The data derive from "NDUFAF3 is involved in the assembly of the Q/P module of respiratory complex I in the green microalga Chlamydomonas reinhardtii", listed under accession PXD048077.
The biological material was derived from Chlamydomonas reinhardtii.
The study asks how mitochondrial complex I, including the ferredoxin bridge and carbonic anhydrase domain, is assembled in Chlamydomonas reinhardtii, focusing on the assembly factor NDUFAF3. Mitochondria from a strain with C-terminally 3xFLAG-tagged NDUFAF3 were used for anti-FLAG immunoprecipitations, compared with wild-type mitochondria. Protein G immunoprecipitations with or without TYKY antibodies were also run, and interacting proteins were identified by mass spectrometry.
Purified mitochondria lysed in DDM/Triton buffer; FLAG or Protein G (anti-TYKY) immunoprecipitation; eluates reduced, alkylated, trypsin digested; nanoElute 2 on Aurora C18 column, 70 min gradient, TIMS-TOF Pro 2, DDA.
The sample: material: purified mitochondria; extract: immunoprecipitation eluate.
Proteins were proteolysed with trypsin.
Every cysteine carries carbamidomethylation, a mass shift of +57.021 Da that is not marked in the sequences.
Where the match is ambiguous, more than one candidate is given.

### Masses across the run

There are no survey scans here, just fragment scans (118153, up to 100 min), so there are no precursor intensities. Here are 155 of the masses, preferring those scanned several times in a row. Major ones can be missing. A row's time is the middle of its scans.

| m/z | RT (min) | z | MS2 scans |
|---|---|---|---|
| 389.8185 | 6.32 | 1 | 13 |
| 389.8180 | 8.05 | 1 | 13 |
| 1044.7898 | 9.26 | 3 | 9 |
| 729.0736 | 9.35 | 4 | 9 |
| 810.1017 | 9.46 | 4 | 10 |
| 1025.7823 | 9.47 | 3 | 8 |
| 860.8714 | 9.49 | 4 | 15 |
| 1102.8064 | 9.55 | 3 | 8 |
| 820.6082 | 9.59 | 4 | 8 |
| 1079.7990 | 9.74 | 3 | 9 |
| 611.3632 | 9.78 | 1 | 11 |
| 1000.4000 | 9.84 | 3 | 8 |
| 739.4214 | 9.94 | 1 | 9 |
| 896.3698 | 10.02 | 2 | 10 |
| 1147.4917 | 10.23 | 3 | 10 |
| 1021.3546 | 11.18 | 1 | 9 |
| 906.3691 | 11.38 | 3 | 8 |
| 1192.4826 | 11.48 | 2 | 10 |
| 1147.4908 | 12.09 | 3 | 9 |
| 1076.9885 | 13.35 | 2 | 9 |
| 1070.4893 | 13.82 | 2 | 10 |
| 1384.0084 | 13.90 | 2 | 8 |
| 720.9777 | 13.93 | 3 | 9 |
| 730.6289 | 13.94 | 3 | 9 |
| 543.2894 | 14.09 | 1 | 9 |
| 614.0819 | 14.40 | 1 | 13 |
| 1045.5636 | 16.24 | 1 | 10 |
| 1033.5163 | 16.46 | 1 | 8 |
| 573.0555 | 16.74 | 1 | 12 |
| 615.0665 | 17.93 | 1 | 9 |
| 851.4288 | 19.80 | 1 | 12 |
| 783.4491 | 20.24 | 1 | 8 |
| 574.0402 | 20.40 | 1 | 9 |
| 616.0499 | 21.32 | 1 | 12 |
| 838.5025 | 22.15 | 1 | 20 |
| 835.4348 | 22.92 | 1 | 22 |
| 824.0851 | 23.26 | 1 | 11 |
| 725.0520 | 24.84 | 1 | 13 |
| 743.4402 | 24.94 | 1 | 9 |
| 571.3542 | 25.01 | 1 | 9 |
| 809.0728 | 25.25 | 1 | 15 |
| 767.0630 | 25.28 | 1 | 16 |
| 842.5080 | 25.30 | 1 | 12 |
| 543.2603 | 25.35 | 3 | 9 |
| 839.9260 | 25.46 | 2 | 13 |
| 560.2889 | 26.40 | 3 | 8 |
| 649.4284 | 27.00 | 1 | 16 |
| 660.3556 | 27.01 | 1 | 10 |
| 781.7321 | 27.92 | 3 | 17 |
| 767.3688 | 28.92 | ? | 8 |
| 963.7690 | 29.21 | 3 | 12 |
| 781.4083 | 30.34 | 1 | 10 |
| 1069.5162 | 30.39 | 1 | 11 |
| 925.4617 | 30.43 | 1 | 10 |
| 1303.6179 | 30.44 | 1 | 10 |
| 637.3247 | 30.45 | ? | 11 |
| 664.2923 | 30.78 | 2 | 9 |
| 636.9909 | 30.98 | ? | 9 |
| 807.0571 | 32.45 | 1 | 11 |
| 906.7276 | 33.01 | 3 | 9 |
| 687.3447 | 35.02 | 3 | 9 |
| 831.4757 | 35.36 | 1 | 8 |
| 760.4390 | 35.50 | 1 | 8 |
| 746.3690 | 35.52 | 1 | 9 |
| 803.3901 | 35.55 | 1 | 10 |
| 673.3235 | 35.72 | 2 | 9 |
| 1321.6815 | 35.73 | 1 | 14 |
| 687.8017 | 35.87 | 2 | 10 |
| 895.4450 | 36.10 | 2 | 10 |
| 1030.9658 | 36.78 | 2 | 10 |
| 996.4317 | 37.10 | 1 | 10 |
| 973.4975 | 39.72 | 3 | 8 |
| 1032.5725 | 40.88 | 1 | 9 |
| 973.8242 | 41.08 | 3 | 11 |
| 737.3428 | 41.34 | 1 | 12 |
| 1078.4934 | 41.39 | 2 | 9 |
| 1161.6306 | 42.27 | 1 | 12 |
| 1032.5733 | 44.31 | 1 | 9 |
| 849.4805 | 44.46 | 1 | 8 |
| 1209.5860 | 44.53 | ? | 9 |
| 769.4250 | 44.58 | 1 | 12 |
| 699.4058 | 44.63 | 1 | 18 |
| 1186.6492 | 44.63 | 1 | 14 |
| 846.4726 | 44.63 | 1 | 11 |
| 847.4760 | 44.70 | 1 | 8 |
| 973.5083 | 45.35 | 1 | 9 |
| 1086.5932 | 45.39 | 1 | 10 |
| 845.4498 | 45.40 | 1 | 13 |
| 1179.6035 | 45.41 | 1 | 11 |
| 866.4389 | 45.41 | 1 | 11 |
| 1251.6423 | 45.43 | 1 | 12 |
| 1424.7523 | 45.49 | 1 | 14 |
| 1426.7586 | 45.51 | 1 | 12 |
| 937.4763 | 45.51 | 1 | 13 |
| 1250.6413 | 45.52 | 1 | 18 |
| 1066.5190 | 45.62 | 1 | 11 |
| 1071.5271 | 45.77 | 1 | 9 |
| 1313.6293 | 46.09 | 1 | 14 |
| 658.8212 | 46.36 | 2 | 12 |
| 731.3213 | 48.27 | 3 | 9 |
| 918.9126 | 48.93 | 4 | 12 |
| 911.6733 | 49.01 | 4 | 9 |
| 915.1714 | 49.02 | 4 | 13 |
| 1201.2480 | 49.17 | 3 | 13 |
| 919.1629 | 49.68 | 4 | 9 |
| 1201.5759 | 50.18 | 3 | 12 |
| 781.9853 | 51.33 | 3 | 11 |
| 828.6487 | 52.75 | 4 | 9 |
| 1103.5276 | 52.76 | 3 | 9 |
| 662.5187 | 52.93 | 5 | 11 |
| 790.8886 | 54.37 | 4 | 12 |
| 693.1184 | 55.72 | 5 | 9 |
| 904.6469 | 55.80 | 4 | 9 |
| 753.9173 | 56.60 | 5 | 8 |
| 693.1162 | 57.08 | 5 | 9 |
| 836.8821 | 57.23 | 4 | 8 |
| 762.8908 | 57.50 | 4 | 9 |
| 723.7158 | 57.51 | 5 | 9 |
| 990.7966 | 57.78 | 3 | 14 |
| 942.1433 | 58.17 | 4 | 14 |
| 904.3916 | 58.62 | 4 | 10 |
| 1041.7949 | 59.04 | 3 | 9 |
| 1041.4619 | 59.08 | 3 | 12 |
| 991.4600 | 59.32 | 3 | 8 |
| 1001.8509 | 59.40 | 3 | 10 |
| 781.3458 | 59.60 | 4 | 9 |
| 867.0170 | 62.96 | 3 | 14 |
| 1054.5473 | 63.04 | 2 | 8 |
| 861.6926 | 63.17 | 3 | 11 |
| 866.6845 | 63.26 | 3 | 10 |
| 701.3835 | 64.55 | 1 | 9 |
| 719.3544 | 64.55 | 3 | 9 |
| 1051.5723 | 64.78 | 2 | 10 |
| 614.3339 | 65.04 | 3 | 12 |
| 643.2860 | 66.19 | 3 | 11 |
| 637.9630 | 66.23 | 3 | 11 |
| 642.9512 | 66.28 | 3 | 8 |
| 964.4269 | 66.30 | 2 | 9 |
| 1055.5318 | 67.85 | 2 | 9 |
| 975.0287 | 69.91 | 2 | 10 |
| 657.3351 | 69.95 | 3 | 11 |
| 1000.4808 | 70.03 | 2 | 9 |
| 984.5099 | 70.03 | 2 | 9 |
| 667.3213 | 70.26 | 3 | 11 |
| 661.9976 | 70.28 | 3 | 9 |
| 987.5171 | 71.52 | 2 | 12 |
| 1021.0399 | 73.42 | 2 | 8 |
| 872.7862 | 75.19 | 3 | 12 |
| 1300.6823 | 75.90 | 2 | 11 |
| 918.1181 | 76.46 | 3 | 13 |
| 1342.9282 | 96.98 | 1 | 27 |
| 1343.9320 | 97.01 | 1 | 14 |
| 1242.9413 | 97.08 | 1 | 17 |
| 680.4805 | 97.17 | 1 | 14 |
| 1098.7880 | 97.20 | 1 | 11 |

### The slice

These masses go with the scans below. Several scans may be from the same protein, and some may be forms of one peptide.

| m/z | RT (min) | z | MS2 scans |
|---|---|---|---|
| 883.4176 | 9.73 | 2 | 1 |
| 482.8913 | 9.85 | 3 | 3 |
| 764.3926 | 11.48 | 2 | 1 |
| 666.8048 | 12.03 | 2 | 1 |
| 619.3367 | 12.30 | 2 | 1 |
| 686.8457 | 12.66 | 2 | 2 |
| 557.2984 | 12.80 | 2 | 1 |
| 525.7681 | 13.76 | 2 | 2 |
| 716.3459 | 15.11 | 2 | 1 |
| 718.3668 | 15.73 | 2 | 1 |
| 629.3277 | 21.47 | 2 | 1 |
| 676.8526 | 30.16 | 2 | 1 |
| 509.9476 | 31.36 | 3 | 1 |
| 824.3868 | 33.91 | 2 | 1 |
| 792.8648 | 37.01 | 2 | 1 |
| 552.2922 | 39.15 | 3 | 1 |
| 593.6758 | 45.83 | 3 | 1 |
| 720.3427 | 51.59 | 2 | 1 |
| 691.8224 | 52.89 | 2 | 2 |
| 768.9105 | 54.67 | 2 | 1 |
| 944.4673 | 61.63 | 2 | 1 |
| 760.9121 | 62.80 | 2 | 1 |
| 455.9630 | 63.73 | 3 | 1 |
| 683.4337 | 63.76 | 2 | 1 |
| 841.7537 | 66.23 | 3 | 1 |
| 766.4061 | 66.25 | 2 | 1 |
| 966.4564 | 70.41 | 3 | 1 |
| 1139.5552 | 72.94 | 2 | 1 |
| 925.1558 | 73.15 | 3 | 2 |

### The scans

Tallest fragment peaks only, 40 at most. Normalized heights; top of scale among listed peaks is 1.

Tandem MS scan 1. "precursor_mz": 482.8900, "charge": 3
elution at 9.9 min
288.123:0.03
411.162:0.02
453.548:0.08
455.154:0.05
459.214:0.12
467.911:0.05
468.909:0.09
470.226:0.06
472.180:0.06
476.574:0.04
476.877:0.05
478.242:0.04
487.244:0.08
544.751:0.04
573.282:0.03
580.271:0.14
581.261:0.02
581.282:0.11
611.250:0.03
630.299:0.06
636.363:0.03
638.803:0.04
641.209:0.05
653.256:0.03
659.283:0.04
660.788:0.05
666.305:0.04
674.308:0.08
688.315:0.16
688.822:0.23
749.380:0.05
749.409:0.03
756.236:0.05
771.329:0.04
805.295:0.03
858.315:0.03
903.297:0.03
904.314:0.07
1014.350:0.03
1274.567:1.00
Assignments: 749.380 (y6), 487.244 (y8^2+ +SH), 544.751 (y9^2+ +D), 580.271 (y10^2+ +A), 1274.567 (y11 +D), 688.315 (y12^2+ +T), 288.123 (b3 +ATD), 478.242 (y8-H2O^2+), 476.877 (parent-H2O^3+), 411.162 (int ADSH), 455.154 (int DSHD), 688.822 (y12^2+ 13C)
Potential peptides:
1) ATDADSHDDFKPK: 99%

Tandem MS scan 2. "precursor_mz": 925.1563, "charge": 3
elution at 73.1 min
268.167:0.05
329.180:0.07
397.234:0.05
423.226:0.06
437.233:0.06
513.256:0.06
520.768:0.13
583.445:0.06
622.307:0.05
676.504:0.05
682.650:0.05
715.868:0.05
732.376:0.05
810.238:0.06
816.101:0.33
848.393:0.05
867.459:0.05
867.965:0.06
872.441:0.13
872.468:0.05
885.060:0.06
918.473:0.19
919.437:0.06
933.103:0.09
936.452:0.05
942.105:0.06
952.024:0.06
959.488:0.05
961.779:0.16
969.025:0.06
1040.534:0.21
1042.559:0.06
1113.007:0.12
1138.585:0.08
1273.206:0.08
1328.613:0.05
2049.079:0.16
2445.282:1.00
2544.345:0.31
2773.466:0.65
Assignments: 872.441 (y8), 1040.534 (y10 +PA), 520.768 (y10^2+), 2049.079 (y19), 2445.282 (y22 +PIW), 2544.345 (y23 +V), 329.180 (b3 +TQV), 867.459 (b15^2+), 867.965 (b15^2+ 13C)
Potential peptides:
1) TQVPIWDVPFKPDPIPAPEISEAAR: 60%

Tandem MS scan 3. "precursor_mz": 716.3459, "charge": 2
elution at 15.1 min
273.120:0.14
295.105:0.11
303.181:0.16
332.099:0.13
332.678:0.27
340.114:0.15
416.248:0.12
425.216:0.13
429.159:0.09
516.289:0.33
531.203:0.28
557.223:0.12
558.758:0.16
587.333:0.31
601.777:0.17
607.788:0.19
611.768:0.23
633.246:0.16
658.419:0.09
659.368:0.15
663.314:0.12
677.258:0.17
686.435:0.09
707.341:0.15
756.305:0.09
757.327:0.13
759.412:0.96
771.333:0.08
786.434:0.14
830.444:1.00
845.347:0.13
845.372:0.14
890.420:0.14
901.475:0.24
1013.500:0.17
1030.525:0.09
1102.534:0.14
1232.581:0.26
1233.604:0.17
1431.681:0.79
Assignments: 303.181 (y3 +AGR), 516.289 (y6 +AAA), 587.333 (y7 +A), 759.412 (y9 +TA), 830.444 (y10 +A), 901.475 (y11 +A), 1030.525 (y12 +E), 1232.581 (y14 +SD), 531.203 (b5), 845.372 (b9), 1013.500 (y12-NH3), 607.788 (y14-H2O^2+), 756.305 (b8-H2O), 707.341 (parent-H2O^2+), 1431.681 (parent)
Potential peptides:
1) AQSDEAATAAAAAAGR: 99%

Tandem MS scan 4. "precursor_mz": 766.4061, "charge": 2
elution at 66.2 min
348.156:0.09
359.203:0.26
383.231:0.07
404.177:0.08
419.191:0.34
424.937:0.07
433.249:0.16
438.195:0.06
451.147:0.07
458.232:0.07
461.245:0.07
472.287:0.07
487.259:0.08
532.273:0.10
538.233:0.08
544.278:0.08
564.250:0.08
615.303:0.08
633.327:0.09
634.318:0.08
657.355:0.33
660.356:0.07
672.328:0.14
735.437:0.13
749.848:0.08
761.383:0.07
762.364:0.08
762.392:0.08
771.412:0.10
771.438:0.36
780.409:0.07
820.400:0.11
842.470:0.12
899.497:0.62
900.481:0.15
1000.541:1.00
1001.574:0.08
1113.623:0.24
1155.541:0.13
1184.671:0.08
Assignments: 359.203 (y3 +PSR), 472.287 (y4 +L), 771.438 (y7 +LDA), 842.470 (y8 +A), 899.497 (y9 +G), 1000.541 (y10 +T), 1113.623 (y11 +L), 1184.671 (y12 +A), 657.355 (y13^2+ +E), 348.156 (b3 +AFE), 419.191 (b4 +A), 532.273 (b5 +L), 633.327 (b6 +T), 761.383 (b8 +GA), 672.328 (b7-H2O)
Potential peptides:
1) AFEALTGALDALPSR: 99%

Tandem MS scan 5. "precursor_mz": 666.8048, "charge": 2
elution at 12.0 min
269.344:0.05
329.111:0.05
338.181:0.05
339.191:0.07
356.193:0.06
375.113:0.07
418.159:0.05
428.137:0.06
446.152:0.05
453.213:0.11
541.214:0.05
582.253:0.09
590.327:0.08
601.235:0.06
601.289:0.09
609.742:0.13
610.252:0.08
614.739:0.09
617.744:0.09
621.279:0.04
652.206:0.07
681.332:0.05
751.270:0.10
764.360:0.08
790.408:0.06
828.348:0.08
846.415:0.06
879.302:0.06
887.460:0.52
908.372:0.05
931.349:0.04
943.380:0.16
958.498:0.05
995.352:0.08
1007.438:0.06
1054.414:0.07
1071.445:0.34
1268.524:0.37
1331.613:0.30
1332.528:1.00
Assignments: 590.327 (y6), 790.408 (y8 +AE), 887.460 (y9 +P), 958.498 (y10 +A), 375.113 (b4), 446.152 (b5 +A), 418.159 (a5)
Potential peptides:
1) N(deam)GSDAPAEAATATR: 75%

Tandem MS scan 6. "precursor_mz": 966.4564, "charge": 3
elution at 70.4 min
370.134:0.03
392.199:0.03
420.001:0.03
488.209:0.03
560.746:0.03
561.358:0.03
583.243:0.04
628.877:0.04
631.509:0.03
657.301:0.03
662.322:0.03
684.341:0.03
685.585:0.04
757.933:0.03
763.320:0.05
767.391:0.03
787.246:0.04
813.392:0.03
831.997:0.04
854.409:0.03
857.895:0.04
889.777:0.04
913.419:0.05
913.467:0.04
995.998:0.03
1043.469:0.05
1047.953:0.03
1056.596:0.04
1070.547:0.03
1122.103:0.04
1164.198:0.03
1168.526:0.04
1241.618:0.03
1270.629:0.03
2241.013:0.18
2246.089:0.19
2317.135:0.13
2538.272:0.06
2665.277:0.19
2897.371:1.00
Assignments: 2246.089 (y20), 2317.135 (y21 +A), 2665.277 (y25), 2897.371 (parent)
Potential peptides:
1) TMGAGYAGAENPVFYKPNTFMFLGDAK: 60%

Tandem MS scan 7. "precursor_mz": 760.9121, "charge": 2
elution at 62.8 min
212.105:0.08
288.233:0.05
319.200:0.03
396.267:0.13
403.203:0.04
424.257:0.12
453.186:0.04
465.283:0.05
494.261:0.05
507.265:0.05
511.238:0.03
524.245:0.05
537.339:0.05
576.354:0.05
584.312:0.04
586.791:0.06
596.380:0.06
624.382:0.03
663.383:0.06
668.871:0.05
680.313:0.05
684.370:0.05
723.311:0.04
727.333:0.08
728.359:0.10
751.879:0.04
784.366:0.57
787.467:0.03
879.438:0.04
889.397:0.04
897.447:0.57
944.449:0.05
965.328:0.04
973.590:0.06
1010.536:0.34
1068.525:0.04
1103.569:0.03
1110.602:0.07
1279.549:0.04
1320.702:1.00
Assignments: 319.200 (y3 +TAK), 507.265 (y5 +GM), 727.333 (y7 +GY), 784.366 (y8 +G), 897.447 (y9 +L), 1010.536 (y10 +I), 1320.702 (y13 +PNV), 624.382 (b6), 879.438 (y9-H2O), 494.261 (b5-NH3), 596.380 (a6), 212.105 (int PN), 424.257 (int LPNV), 537.339 (int PNVIL)
Potential peptides:
1) SLPNVILGGYGMTAK: 99%

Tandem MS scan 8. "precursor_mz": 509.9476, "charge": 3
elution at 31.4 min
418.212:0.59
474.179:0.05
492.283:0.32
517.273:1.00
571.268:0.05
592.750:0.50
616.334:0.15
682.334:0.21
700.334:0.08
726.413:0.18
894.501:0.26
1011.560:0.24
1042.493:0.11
Assignments: 517.273 (y4), 616.334 (y5 +V), 726.413 (b8), 1011.560 (b10 +WV)
Potential peptides:
1) VLVKGDGGWVVENR: 90%

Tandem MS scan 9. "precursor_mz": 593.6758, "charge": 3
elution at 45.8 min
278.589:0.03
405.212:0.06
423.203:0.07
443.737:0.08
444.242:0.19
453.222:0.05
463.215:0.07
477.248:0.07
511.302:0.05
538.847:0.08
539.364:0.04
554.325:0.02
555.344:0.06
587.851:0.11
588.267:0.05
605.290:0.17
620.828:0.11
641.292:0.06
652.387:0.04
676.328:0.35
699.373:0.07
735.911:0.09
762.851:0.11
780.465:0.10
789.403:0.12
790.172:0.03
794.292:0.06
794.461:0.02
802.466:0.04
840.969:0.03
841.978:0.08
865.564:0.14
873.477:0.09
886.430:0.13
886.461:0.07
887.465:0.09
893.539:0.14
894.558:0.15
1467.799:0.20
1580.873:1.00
Assignments: 405.212 (y3 +ETR), 605.290 (y5 +EA), 676.328 (y6 +A), 789.403 (y7 +L), 886.461 (y8 +P), 443.737 (y8^2+), 620.828 (y12^2+), 1467.799 (y14 +AR), 1580.873 (y15 +L), 539.364 (b5), 780.465 (b8 +PGS), 893.539 (b9 +L), 652.387 (b13^2+), 588.267 (y5-NH3), 865.564 (a9)
Potential peptides:
1) VVLARPGSLPLAEAETR: 99%

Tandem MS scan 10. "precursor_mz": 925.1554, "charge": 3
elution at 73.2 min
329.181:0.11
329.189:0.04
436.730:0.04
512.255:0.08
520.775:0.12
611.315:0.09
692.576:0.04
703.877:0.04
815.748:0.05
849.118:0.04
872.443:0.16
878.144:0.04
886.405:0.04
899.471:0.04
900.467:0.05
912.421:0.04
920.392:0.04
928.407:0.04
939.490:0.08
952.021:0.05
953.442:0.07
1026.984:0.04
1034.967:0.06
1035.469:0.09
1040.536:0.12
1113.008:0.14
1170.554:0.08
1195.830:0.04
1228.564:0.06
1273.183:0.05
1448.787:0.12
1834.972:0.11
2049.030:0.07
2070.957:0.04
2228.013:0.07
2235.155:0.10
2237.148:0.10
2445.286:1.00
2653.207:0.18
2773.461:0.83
Assignments: 872.443 (y8), 436.730 (y8^2+), 1040.536 (y10 +PA), 520.775 (y10^2+), 1834.972 (y17), 2049.030 (y19 +DV), 2235.155 (y20 +W), 2445.286 (y22 +PI), 329.181 (b3 +TQV), 939.490 (b8), 512.255 (y10-NH3^2+), 2773.461 (parent), 611.315 (int PIWDV)
Potential peptides:
1) TQVPIWDVPFKPDPIPAPEISEAAR: 90%

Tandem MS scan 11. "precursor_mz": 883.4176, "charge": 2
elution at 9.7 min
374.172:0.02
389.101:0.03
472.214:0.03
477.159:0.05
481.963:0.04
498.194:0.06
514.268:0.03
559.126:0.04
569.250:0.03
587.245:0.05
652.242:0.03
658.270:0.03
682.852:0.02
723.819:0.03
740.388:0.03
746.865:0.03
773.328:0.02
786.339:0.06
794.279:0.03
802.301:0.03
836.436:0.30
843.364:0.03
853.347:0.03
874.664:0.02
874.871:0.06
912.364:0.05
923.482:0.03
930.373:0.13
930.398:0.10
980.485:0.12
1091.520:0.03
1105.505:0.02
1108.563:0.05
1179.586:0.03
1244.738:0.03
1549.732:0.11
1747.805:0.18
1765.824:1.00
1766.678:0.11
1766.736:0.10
Assignments: 514.268 (y5), 836.436 (y8 +PPQ), 923.482 (y9 +S), 980.485 (y10 +G), 1108.563 (y11 +Q), 1179.586 (y12 +A), 746.865 (y17^2+), 1549.732 (y18 +G), 587.245 (b8), 658.270 (b9 +A), 786.339 (b10 +Q), 843.364 (b11 +G), 930.398 (b12 +S), 1091.520 (y11-NH3), 498.194 (b7-H2O), 912.364 (b12-H2O), 1765.824 (parent)
Potential peptides:
1) SEGGAGGAAQGSPPQQGPGR: 90%

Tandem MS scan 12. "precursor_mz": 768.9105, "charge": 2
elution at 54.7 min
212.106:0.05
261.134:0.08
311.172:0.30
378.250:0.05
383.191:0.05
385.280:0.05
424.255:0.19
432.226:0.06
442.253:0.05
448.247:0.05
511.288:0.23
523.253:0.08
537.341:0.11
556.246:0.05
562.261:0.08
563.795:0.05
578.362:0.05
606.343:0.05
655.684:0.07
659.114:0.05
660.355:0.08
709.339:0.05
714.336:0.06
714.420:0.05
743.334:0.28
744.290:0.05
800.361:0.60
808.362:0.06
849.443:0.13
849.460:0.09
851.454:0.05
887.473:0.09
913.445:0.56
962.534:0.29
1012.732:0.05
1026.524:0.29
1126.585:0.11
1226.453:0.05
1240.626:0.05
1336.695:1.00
Compared with scan 7, the neutral mass is about 16.00 Da heavier. Shifted by that mass: scan 7's y5 to 523.253, y7 to 743.334, y8 to 800.361, y9 to 913.445, y10 to 1026.524.
Assignments: 523.253 (y5), 743.334 (y7 +GY), 800.361 (y8 +G), 913.445 (y9 +L), 1026.524 (y10 +I), 1336.695 (y13 +PNV), 511.288 (b5), 849.443 (y9-CH4SO), 962.534 (y10-CH4SO), 311.172 (int PNV), 424.255 (int LPNV), 537.341 (int PNVIL)
Potential peptides:
1) SLPNVILGGYGM(ox)TAK: 90%

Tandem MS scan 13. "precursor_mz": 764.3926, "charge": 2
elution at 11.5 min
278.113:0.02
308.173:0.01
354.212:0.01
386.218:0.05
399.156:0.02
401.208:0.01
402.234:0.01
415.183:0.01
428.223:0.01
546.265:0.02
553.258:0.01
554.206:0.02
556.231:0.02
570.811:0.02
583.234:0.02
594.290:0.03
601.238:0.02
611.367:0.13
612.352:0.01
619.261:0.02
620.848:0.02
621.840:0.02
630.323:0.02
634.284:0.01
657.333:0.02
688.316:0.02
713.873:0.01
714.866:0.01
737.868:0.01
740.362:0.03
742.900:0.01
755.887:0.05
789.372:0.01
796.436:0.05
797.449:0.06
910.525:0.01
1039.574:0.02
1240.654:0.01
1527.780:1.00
Assignments: 386.218 (y4), 611.367 (y6 +PK), 796.436 (y8 +GQ), 1240.654 (y12), 620.848 (y12^2+), 713.873 (y14^2+ +GE), 619.261 (b6), 789.372 (b8 +LG), 755.887 (parent-NH3^2+), 1527.780 (parent)
Potential peptides:
1) TGETTELGQPKPGGR: 99%

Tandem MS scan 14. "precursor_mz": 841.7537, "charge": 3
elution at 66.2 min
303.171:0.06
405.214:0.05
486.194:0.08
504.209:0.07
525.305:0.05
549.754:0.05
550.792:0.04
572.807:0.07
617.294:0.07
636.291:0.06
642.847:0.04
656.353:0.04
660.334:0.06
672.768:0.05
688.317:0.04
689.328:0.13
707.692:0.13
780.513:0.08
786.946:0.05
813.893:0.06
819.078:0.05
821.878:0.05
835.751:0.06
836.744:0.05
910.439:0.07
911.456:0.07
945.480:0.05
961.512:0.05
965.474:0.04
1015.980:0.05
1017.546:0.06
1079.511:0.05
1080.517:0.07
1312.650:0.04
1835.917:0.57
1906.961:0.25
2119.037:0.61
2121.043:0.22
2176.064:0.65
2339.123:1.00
Assignments: 1835.917 (y16), 1906.961 (y17 +A), 2119.037 (y19 +PD), 2176.064 (y20 +G), 2339.123 (y21 +Y), 405.214 (b4), 617.294 (b6 +PD), 656.353 (b13^2+), 835.751 (parent-H2O^3+), 525.305 (int PIADK)
Potential peptides:
1) ALYGPDAPIADKVNALEQMTDYK: 90%

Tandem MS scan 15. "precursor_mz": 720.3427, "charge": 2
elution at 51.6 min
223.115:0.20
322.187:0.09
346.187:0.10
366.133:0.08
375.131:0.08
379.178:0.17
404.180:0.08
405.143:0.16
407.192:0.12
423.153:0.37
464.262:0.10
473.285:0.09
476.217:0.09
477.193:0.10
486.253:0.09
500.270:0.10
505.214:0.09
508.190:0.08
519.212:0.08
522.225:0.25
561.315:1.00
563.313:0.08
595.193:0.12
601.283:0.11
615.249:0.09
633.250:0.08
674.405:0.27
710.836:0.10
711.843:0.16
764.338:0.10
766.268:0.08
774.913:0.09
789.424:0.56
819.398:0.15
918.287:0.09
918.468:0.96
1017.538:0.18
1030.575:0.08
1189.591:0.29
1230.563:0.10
Assignments: 322.187 (y2 +FR), 464.262 (y4 +AA), 561.315 (y5 +P), 674.405 (y6 +I), 789.424 (y7 +D), 918.468 (y8 +E), 1017.538 (y9 +V), 1189.591 (y11 +DG), 366.133 (b3 +SYD), 423.153 (b4 +G), 522.225 (b5 +V), 500.270 (y9-H2O^2+), 405.143 (b4-H2O), 633.250 (b6-H2O), 711.843 (parent-NH3^2+)
Potential peptides:
1) SYDGVEDIPAAFR: 99%

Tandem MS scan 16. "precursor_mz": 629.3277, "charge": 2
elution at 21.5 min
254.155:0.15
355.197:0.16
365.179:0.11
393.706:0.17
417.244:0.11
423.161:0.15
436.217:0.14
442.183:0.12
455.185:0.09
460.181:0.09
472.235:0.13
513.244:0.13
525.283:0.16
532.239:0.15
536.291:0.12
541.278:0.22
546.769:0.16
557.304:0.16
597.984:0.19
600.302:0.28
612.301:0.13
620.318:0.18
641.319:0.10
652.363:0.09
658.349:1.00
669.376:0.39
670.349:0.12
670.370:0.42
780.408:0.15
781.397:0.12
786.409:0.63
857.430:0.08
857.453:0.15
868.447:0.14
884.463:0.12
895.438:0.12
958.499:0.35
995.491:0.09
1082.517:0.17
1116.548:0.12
Assignments: 417.244 (y3 +LER), 658.349 (y6 +PSG), 786.409 (y7 +Q), 393.706 (y7^2+), 857.453 (y8 +A), 958.499 (y9 +T), 536.291 (y10^2+ +L), 472.235 (b5), 600.302 (b6 +Q), 641.319 (y6-NH3), 620.318 (parent-H2O^2+), 355.197 (int PSGL)
Potential peptides:
1) EGLTAQPSGLER: 99%

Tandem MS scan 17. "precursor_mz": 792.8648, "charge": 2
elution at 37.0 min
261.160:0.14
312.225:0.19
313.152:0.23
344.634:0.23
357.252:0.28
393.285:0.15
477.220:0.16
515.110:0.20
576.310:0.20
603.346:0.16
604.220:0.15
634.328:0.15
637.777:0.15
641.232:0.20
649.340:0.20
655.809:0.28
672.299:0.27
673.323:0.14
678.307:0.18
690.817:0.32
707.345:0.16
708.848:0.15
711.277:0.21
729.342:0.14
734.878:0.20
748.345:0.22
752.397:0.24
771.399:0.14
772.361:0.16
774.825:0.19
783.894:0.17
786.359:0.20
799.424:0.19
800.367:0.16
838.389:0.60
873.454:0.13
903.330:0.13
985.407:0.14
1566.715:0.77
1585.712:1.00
Assignments: 576.310 (y5), 707.345 (y6 +M), 838.389 (y7 +M), 673.323 (y11^2+), 729.342 (b6-H2O)
Potential peptides:
1) (pyro)-QQQHLEMMSSLNR: 90%

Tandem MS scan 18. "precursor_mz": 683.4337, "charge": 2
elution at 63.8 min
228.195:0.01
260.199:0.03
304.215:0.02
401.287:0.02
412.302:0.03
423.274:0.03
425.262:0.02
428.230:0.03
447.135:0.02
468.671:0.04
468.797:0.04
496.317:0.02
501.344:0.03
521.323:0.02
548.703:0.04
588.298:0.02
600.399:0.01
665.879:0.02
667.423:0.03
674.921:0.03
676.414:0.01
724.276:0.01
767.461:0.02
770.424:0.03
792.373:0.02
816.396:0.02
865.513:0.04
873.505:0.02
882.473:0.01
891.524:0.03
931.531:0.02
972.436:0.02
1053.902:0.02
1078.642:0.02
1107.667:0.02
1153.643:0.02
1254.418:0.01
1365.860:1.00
Assignments: 260.199 (y2 +LK), 501.344 (y5 +AGL), 600.399 (y6 +V), 865.513 (b9), 423.274 (b4-NH3), 674.921 (parent-NH3^2+), 1365.860 (parent)
Potential peptides:
1) RVALSPAAVAGLLK: 60%

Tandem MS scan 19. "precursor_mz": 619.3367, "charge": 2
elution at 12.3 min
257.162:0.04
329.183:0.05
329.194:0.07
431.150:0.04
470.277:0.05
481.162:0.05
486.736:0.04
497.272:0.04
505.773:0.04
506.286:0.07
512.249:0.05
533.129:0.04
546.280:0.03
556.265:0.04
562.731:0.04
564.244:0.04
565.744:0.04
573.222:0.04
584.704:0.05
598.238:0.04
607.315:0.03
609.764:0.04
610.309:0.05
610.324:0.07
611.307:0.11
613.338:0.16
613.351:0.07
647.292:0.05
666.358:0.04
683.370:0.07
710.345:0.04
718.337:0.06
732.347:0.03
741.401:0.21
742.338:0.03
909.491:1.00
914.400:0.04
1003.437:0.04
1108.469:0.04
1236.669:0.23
Assignments: 613.338 (y7), 741.401 (y9 +GA), 909.491 (y11 +PA), 505.773 (y12^2+ +T), 329.183 (b4), 497.272 (b6 +PA), 607.315 (b8-H2O)
Potential peptides:
1) VAGTPAGAGAAAAPR: 90%

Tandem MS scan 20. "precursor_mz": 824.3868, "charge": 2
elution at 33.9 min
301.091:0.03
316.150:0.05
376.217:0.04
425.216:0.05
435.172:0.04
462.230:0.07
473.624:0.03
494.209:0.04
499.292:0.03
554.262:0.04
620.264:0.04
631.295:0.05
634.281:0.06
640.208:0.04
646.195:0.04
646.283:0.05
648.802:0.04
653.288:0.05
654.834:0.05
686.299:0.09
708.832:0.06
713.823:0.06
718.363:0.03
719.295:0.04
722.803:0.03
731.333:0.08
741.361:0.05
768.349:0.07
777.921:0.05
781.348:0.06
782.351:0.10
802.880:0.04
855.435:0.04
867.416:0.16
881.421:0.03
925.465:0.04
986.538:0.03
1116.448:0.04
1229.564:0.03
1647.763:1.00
Assignments: 462.230 (y4), 634.281 (y6 +GD), 781.348 (y7 +F), 316.150 (b3 +VDT), 631.295 (b6 +SLD), 768.349 (b7 +H), 867.416 (b8 +V), 708.832 (y13-NH3^2+), 425.216 (b8-H2O^2+), 1647.763 (parent)
Potential peptides:
1) VDTSLDHVFGDNSNK: 90%

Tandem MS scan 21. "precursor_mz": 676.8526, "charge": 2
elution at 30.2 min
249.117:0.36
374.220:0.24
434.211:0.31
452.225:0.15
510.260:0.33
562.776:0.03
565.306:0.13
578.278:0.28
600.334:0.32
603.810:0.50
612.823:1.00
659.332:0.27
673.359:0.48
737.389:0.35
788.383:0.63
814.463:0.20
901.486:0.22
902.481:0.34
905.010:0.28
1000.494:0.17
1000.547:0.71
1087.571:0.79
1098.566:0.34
Assignments: 374.220 (y3 +QAR), 673.359 (y6 +EVA), 788.383 (y7 +D), 901.486 (y8 +L), 1000.547 (y9 +V), 1087.571 (y10 +S), 612.823 (y11^2+ +H), 452.225 (b5), 565.306 (b6 +L), 603.810 (y11-H2O^2+), 434.211 (b5-H2O)
Potential peptides:
1) GAHSVLDEVAQAR: 99%

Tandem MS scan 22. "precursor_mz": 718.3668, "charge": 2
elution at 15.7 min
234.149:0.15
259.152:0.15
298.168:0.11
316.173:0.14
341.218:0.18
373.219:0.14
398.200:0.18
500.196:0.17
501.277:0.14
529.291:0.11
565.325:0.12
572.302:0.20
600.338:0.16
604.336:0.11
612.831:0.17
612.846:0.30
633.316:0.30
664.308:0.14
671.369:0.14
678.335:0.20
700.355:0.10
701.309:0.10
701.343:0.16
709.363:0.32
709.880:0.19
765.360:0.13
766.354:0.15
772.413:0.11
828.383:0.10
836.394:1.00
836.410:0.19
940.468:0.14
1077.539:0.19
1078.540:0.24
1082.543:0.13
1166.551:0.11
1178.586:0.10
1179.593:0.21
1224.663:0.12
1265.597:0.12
Assignments: 234.149 (y2 +SK), 664.308 (y6), 765.360 (y7 +T), 836.394 (y8 +A), 1077.539 (y11 +GLA), 1178.586 (y12 +T), 1265.597 (y13 +S), 633.316 (y13^2+), 529.291 (b6), 600.338 (b7 +A), 671.369 (b8 +A), 772.413 (b9 +T), 398.200 (b5-H2O), 709.363 (parent-H2O^2+), 1078.540 (y11 13C)
Potential peptides:
1) VASTGLAATEETASK: 99%

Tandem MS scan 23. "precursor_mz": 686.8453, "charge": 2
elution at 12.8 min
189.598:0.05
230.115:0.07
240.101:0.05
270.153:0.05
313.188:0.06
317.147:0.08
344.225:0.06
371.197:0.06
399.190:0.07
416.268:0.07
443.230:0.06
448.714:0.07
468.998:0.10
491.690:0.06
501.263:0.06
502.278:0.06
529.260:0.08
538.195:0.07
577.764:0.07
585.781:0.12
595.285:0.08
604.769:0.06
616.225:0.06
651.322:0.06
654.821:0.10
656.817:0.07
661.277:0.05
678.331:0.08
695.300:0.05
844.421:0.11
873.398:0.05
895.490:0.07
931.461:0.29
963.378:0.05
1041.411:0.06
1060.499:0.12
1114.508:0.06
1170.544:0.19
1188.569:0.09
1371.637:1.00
Assignments: 416.268 (y4), 844.421 (y9), 931.461 (y10 +S), 1060.499 (y11 +E), 1188.569 (y12 +Q), 651.322 (y13^2+ +L), 313.188 (b3 +ALQ), 529.260 (b5 +ES), 1170.544 (y12-H2O), 585.781 (y12-H2O^2+), 501.263 (a5), 678.331 (parent-NH3^2+)
Potential peptides:
1) ALQESGGNAEAAVR: 90%

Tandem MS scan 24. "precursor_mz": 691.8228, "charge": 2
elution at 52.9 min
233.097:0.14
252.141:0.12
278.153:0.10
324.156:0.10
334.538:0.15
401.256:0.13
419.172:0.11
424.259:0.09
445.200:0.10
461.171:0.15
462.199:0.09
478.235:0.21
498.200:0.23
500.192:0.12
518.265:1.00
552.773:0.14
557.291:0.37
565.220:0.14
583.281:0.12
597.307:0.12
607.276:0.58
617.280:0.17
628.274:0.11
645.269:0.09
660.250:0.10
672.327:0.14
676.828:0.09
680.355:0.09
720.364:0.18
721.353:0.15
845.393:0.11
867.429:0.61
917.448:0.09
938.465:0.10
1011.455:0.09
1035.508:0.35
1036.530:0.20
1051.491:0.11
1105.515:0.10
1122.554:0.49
Assignments: 278.153 (y2 +MK), 478.235 (y4 +AE), 607.276 (y5 +E), 720.364 (y6 +I), 867.429 (y7 +F), 938.465 (y8 +A), 1035.508 (y9 +P), 518.265 (y9^2+), 1122.554 (y10 +S), 1105.515 (y10-NH3), 552.773 (y10-H2O^2+), 498.200 (b5-H2O), 645.269 (b6-H2O), 233.097 (a2), 461.171 (int EAEM)
Potential peptides:
1) EMSPAFIEAEMK: 99%

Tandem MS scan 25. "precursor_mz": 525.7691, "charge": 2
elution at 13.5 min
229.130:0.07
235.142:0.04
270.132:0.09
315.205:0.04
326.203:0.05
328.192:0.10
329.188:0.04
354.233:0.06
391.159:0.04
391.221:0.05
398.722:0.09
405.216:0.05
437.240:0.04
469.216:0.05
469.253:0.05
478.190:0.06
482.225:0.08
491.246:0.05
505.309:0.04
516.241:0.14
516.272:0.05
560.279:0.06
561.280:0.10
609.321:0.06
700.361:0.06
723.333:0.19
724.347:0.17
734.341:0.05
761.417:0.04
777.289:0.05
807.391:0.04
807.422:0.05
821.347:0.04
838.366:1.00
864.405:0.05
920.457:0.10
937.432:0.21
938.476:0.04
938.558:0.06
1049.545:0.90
Assignments: 560.279 (y5), 723.333 (y6 +Y), 838.366 (y7 +D), 937.432 (y8 +V), 469.216 (y8^2+), 328.192 (b3 +IVD), 491.246 (b4 +Y), 229.130 (y2-NH3), 821.347 (y7-NH3), 478.190 (int DYQA)
Potential peptides:
1) IVDYQADAR: 95%

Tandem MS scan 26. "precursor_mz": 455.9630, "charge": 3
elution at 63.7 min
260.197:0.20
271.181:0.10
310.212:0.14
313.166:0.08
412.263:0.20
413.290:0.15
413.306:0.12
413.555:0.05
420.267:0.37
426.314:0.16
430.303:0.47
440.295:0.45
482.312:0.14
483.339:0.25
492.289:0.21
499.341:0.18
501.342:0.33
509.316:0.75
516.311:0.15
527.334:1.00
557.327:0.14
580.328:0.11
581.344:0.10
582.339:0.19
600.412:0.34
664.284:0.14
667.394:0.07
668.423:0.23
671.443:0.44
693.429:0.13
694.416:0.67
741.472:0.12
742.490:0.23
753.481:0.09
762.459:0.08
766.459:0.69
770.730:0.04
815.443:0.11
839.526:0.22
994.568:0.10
Assignments: 260.197 (y2 +LK), 430.303 (y4 +GL), 501.342 (y5 +A), 600.412 (y6 +V), 671.443 (y7 +A), 742.490 (y8 +A), 839.526 (y9 +P), 420.267 (y9^2+), 440.295 (b4), 527.334 (b5 +S), 766.459 (b8 +PAA), 509.316 (b5-H2O)
Potential peptides:
1) RVALSPAAVAGLLK: 90%

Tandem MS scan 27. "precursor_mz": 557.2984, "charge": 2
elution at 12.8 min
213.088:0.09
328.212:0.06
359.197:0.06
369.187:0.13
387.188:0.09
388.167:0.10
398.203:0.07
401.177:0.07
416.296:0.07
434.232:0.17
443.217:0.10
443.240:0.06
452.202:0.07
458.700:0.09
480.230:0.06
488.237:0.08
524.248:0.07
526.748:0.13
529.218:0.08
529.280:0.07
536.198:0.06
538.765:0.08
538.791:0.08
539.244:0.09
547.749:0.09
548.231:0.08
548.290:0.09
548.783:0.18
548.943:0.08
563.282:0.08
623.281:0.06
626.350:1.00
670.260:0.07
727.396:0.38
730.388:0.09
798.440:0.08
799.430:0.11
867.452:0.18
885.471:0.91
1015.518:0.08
Assignments: 626.350 (y6), 727.396 (y7 +T), 798.440 (y8 +A), 885.471 (y9 +S), 443.240 (y9^2+), 387.188 (b4), 488.237 (b5 +T), 867.452 (y9-H2O), 434.232 (y9-H2O^2+), 359.197 (a4), 548.290 (parent-H2O^2+), 548.783 (parent-NH3^2+), 213.088 (int PD)
Potential peptides:
1) VESATPPDAVK: 90%

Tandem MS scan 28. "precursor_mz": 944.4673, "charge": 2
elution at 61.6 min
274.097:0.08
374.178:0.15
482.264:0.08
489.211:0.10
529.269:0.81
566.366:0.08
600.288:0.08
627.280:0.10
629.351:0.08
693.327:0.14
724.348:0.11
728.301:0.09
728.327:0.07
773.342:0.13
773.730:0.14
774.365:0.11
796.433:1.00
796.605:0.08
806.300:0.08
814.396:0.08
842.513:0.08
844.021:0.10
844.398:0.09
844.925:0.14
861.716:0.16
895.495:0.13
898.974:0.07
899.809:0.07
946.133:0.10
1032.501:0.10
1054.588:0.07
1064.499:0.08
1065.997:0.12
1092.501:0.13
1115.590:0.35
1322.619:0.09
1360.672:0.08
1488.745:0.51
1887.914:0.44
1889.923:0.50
Assignments: 529.269 (y5), 796.433 (y8 +PAV), 895.495 (y9 +V), 1115.590 (y11 +GY), 1488.745 (y14 +PFE), 773.342 (b7), 1092.501 (b10 +GYV), 627.280 (b6-NH3), 1064.499 (a10), 1887.914 (parent), 693.327 (int PFEGYV)
Potential peptides:
1) EGVNPFEGYVPAVPAGER: 90%

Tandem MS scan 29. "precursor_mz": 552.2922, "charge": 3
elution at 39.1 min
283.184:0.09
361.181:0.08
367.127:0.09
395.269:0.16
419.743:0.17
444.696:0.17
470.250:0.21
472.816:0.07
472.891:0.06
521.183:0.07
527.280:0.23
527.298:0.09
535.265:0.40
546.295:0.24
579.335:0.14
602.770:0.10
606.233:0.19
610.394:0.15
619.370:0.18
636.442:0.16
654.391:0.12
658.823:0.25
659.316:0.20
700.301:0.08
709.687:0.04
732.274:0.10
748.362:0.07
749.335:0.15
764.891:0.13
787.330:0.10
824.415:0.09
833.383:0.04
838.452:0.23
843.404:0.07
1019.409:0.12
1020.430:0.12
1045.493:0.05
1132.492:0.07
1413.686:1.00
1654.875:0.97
Assignments: 470.250 (y4), 700.301 (y6 +DD), 787.330 (y7 +S), 444.696 (y8^2+ +T), 1019.409 (y9 +M), 1132.492 (y10 +I), 658.823 (y12^2+ +LA), 1413.686 (y13 +P), 636.442 (b6), 527.280 (b10-NH3^2+), 546.295 (parent-H2O^3+)
Potential peptides:
1) KLPLAIMTSDDTHGR: 99%

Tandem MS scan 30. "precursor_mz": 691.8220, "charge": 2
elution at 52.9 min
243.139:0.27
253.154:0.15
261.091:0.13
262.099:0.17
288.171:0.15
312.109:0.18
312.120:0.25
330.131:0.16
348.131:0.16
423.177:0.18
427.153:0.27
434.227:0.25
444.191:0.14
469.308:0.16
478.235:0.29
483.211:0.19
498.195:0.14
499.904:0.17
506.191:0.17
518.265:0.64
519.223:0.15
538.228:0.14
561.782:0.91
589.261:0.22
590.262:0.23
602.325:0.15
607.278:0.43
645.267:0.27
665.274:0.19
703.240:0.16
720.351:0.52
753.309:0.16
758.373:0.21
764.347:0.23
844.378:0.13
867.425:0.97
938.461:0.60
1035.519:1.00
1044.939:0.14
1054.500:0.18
Same precursor as scan 24 and at about the same time. Recurring here: scan 24's y4, y5, y6, y7, y8, y9 and y9^2+.
Assignments: 478.235 (y4), 607.278 (y5 +E), 720.351 (y6 +I), 867.425 (y7 +F), 938.461 (y8 +A), 1035.519 (y9 +P), 518.265 (y9^2+), 561.782 (y10^2+ +S), 261.091 (b2 +EM), 589.261 (y5-H2O), 498.195 (b5-H2O), 645.267 (b6-H2O), 312.120 (int EAE-H2O), 330.131 (int EAE)
Potential peptides:
1) EMSPAFIEAEMK: 99%

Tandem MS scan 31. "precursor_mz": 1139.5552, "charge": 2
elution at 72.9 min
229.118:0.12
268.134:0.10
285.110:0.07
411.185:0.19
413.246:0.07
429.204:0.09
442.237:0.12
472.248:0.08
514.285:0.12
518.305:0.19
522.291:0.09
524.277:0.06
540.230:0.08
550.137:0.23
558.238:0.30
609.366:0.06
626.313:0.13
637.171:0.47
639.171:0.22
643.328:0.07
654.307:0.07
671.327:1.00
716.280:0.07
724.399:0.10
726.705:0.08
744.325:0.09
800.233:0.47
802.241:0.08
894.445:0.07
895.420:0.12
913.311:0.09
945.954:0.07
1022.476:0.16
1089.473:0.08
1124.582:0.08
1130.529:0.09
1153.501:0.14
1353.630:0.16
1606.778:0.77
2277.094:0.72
Assignments: 518.305 (y4), 1022.476 (y9), 1153.501 (y10 +M), 1353.630 (y12 +SL), 1606.778 (y15 +PGV), 429.204 (b4), 671.327 (b6 +LE), 1124.582 (b11), 411.185 (b4-H2O), 524.277 (b5-H2O), 643.328 (a6), 1130.529 (parent-NH3^2+), 2277.094 (parent)
Potential peptides:
1) EALDLEPGVSLMGATCDPFVR via the M+1 peak: 90%

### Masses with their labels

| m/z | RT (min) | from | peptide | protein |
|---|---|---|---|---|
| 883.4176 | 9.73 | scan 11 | SEGGAGGAAQGSPPQQGPGR | Uncharacterized protein (A0A2K3CNK3) |
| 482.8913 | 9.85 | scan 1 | ATDADSHDDFKPK | Glutaredoxin domain-containing protein (A0A2K3DJC9) |
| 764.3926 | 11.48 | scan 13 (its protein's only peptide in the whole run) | TGETTELGQPKPGGR | WW domain-containing protein (A8HS98) (rests on one peptide) |
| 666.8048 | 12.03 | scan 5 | N(deam)GSDAPAEAATATR (uncertain) | UTP-monosaccharide-1-phosphate uridylyltransferase (A0A2K3CY14), if the peptide is right |
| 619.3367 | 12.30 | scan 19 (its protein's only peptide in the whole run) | VAGTPAGAGAAAAPR | Peroxisome biogenesis 22-like (A0A2K3DPS4) (rests on one peptide) |
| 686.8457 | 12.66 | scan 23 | ALQESGGNAEAAVR | Uncharacterized protein (A0A2K3CNK3) |
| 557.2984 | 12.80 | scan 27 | VESATPPDAVK | C2 domain-containing protein (A0A2K3DB58) |
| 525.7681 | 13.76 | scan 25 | IVDYQADAR | SURF1-like protein (A8JF96) |
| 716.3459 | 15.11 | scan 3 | AQSDEAATAAAAAAGR | Uncharacterized protein (A0A2K3CNK3) |
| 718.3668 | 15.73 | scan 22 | VASTGLAATEETASK | SURF1-like protein (A8JF96) |
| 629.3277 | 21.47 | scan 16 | EGLTAQPSGLER | C2 domain-containing protein (A0A2K3DB58) |
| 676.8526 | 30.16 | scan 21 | GAHSVLDEVAQAR | Mitochondrial import inner membrane translocase subunit TIM50 (A0A2K3D2X2) |
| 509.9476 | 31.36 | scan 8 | VLVKGDGGWVVENR | C2 domain-containing protein (A0A2K3DB58) |
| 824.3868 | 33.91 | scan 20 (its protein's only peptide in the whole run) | VDTSLDHVFGDNSNK | Mitochondrial NADH:ubiquinone oxidoreductase 9 kDa subunit (Q6QAY5) (rests on one peptide) |
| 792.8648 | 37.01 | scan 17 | (pyro)-QQQHLEMMSSLNR | Uncharacterized protein (A0A2K3CNK3) |
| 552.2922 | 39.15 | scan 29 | KLPLAIMTSDDTHGR | UTP-monosaccharide-1-phosphate uridylyltransferase (A0A2K3CY14) |
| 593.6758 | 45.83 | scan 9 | VVLARPGSLPLAEAETR | C2 domain-containing protein (A0A2K3DB58) |
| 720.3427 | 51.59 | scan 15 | SYDGVEDIPAAFR | Mitochondrial import inner membrane translocase subunit TIM50 (A0A2K3D2X2) |
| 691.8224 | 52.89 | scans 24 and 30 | EMSPAFIEAEMK | NAD(P) transhydrogenase, mitochondrial (A8JCP5) |
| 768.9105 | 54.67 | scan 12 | SLPNVILGGYGM(ox)TAK | NAD(P) transhydrogenase, mitochondrial (A8JCP5) |
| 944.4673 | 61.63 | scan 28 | EGVNPFEGYVPAVPAGER | UTP-monosaccharide-1-phosphate uridylyltransferase (A0A2K3CY14) |
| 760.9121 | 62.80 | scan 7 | SLPNVILGGYGMTAK | NAD(P) transhydrogenase, mitochondrial (A8JCP5) |
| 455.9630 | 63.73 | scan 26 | RVALSPAAVAGLLK | NAD(P) transhydrogenase, mitochondrial (A8JCP5) |
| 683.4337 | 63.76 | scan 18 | RVALSPAAVAGLLK (uncertain) | NAD(P) transhydrogenase, mitochondrial (A8JCP5), if the peptide is right |
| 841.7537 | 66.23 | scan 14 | ALYGPDAPIADKVNALEQMTDYK | C2 domain-containing protein (A0A2K3DB58) |
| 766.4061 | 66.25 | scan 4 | AFEALTGALDALPSR | C2 domain-containing protein (A0A2K3DB58) |
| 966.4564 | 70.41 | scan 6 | TMGAGYAGAENPVFYKPNTFMFLGDAK (uncertain) | NAD(P) transhydrogenase, mitochondrial (A8JCP5), if the peptide is right |
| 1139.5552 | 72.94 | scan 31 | EALDLEPGVSLMGATCDPFVR via the M+1 peak | C2 domain-containing protein (A0A2K3DB58) |
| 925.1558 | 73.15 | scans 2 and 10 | TQVPIWDVPFKPDPIPAPEISEAAR | C2 domain-containing protein (A0A2K3DB58) |

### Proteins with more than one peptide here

- Scans 3, 11, 17 and 23: 4 peptides of Uncharacterized protein (CHLRE_18g749797v5, A0A2K3CNK3). These scans cover residues 22-41, 341-353, 1434-1449 and 1543-1556 of its 1801 residues.
- Scans 4, 8, 9, 10, 14, 16, 27 and 31: 8 peptides of C2 domain-containing protein (CHLRE_10g450850v5, A0A2K3DB58). These scans cover residues 35-46, 88-125, 340-364, 560-582, 619-632, 684-694 and 791-805 of its 843 residues. Scan 2 may belong here too.
- Scans 7, 12, 24, 26 and 30: 3 peptides of NAD(P) transhydrogenase, mitochondrial (CHLRE_01g054500v5, A8JCP5). These scans cover residues 83-96, 299-310 and 889-903 of its 1094 residues. Scans 6 and 18 may belong here too.
- Scans 15 and 21: 2 peptides of Mitochondrial import inner membrane translocase subunit TIM50 (CHLRE_12g505950v5, A0A2K3D2X2). These scans cover residues 59-71 and 346-358 of its 382 residues.
- Scans 22 and 25: 2 peptides of SURF1-like protein (CHLRE_16g664700v5, A8JF96). These scans cover residues 39-53 and 370-378 of its 388 residues.
- Scans 28 and 29: 2 peptides of UTP-monosaccharide-1-phosphate uridylyltransferase (CHLRE_14g621751v5, A0A2K3CY14). These scans cover residues 180-197 and 271-285 of its 887 residues. Scan 5 may belong here too.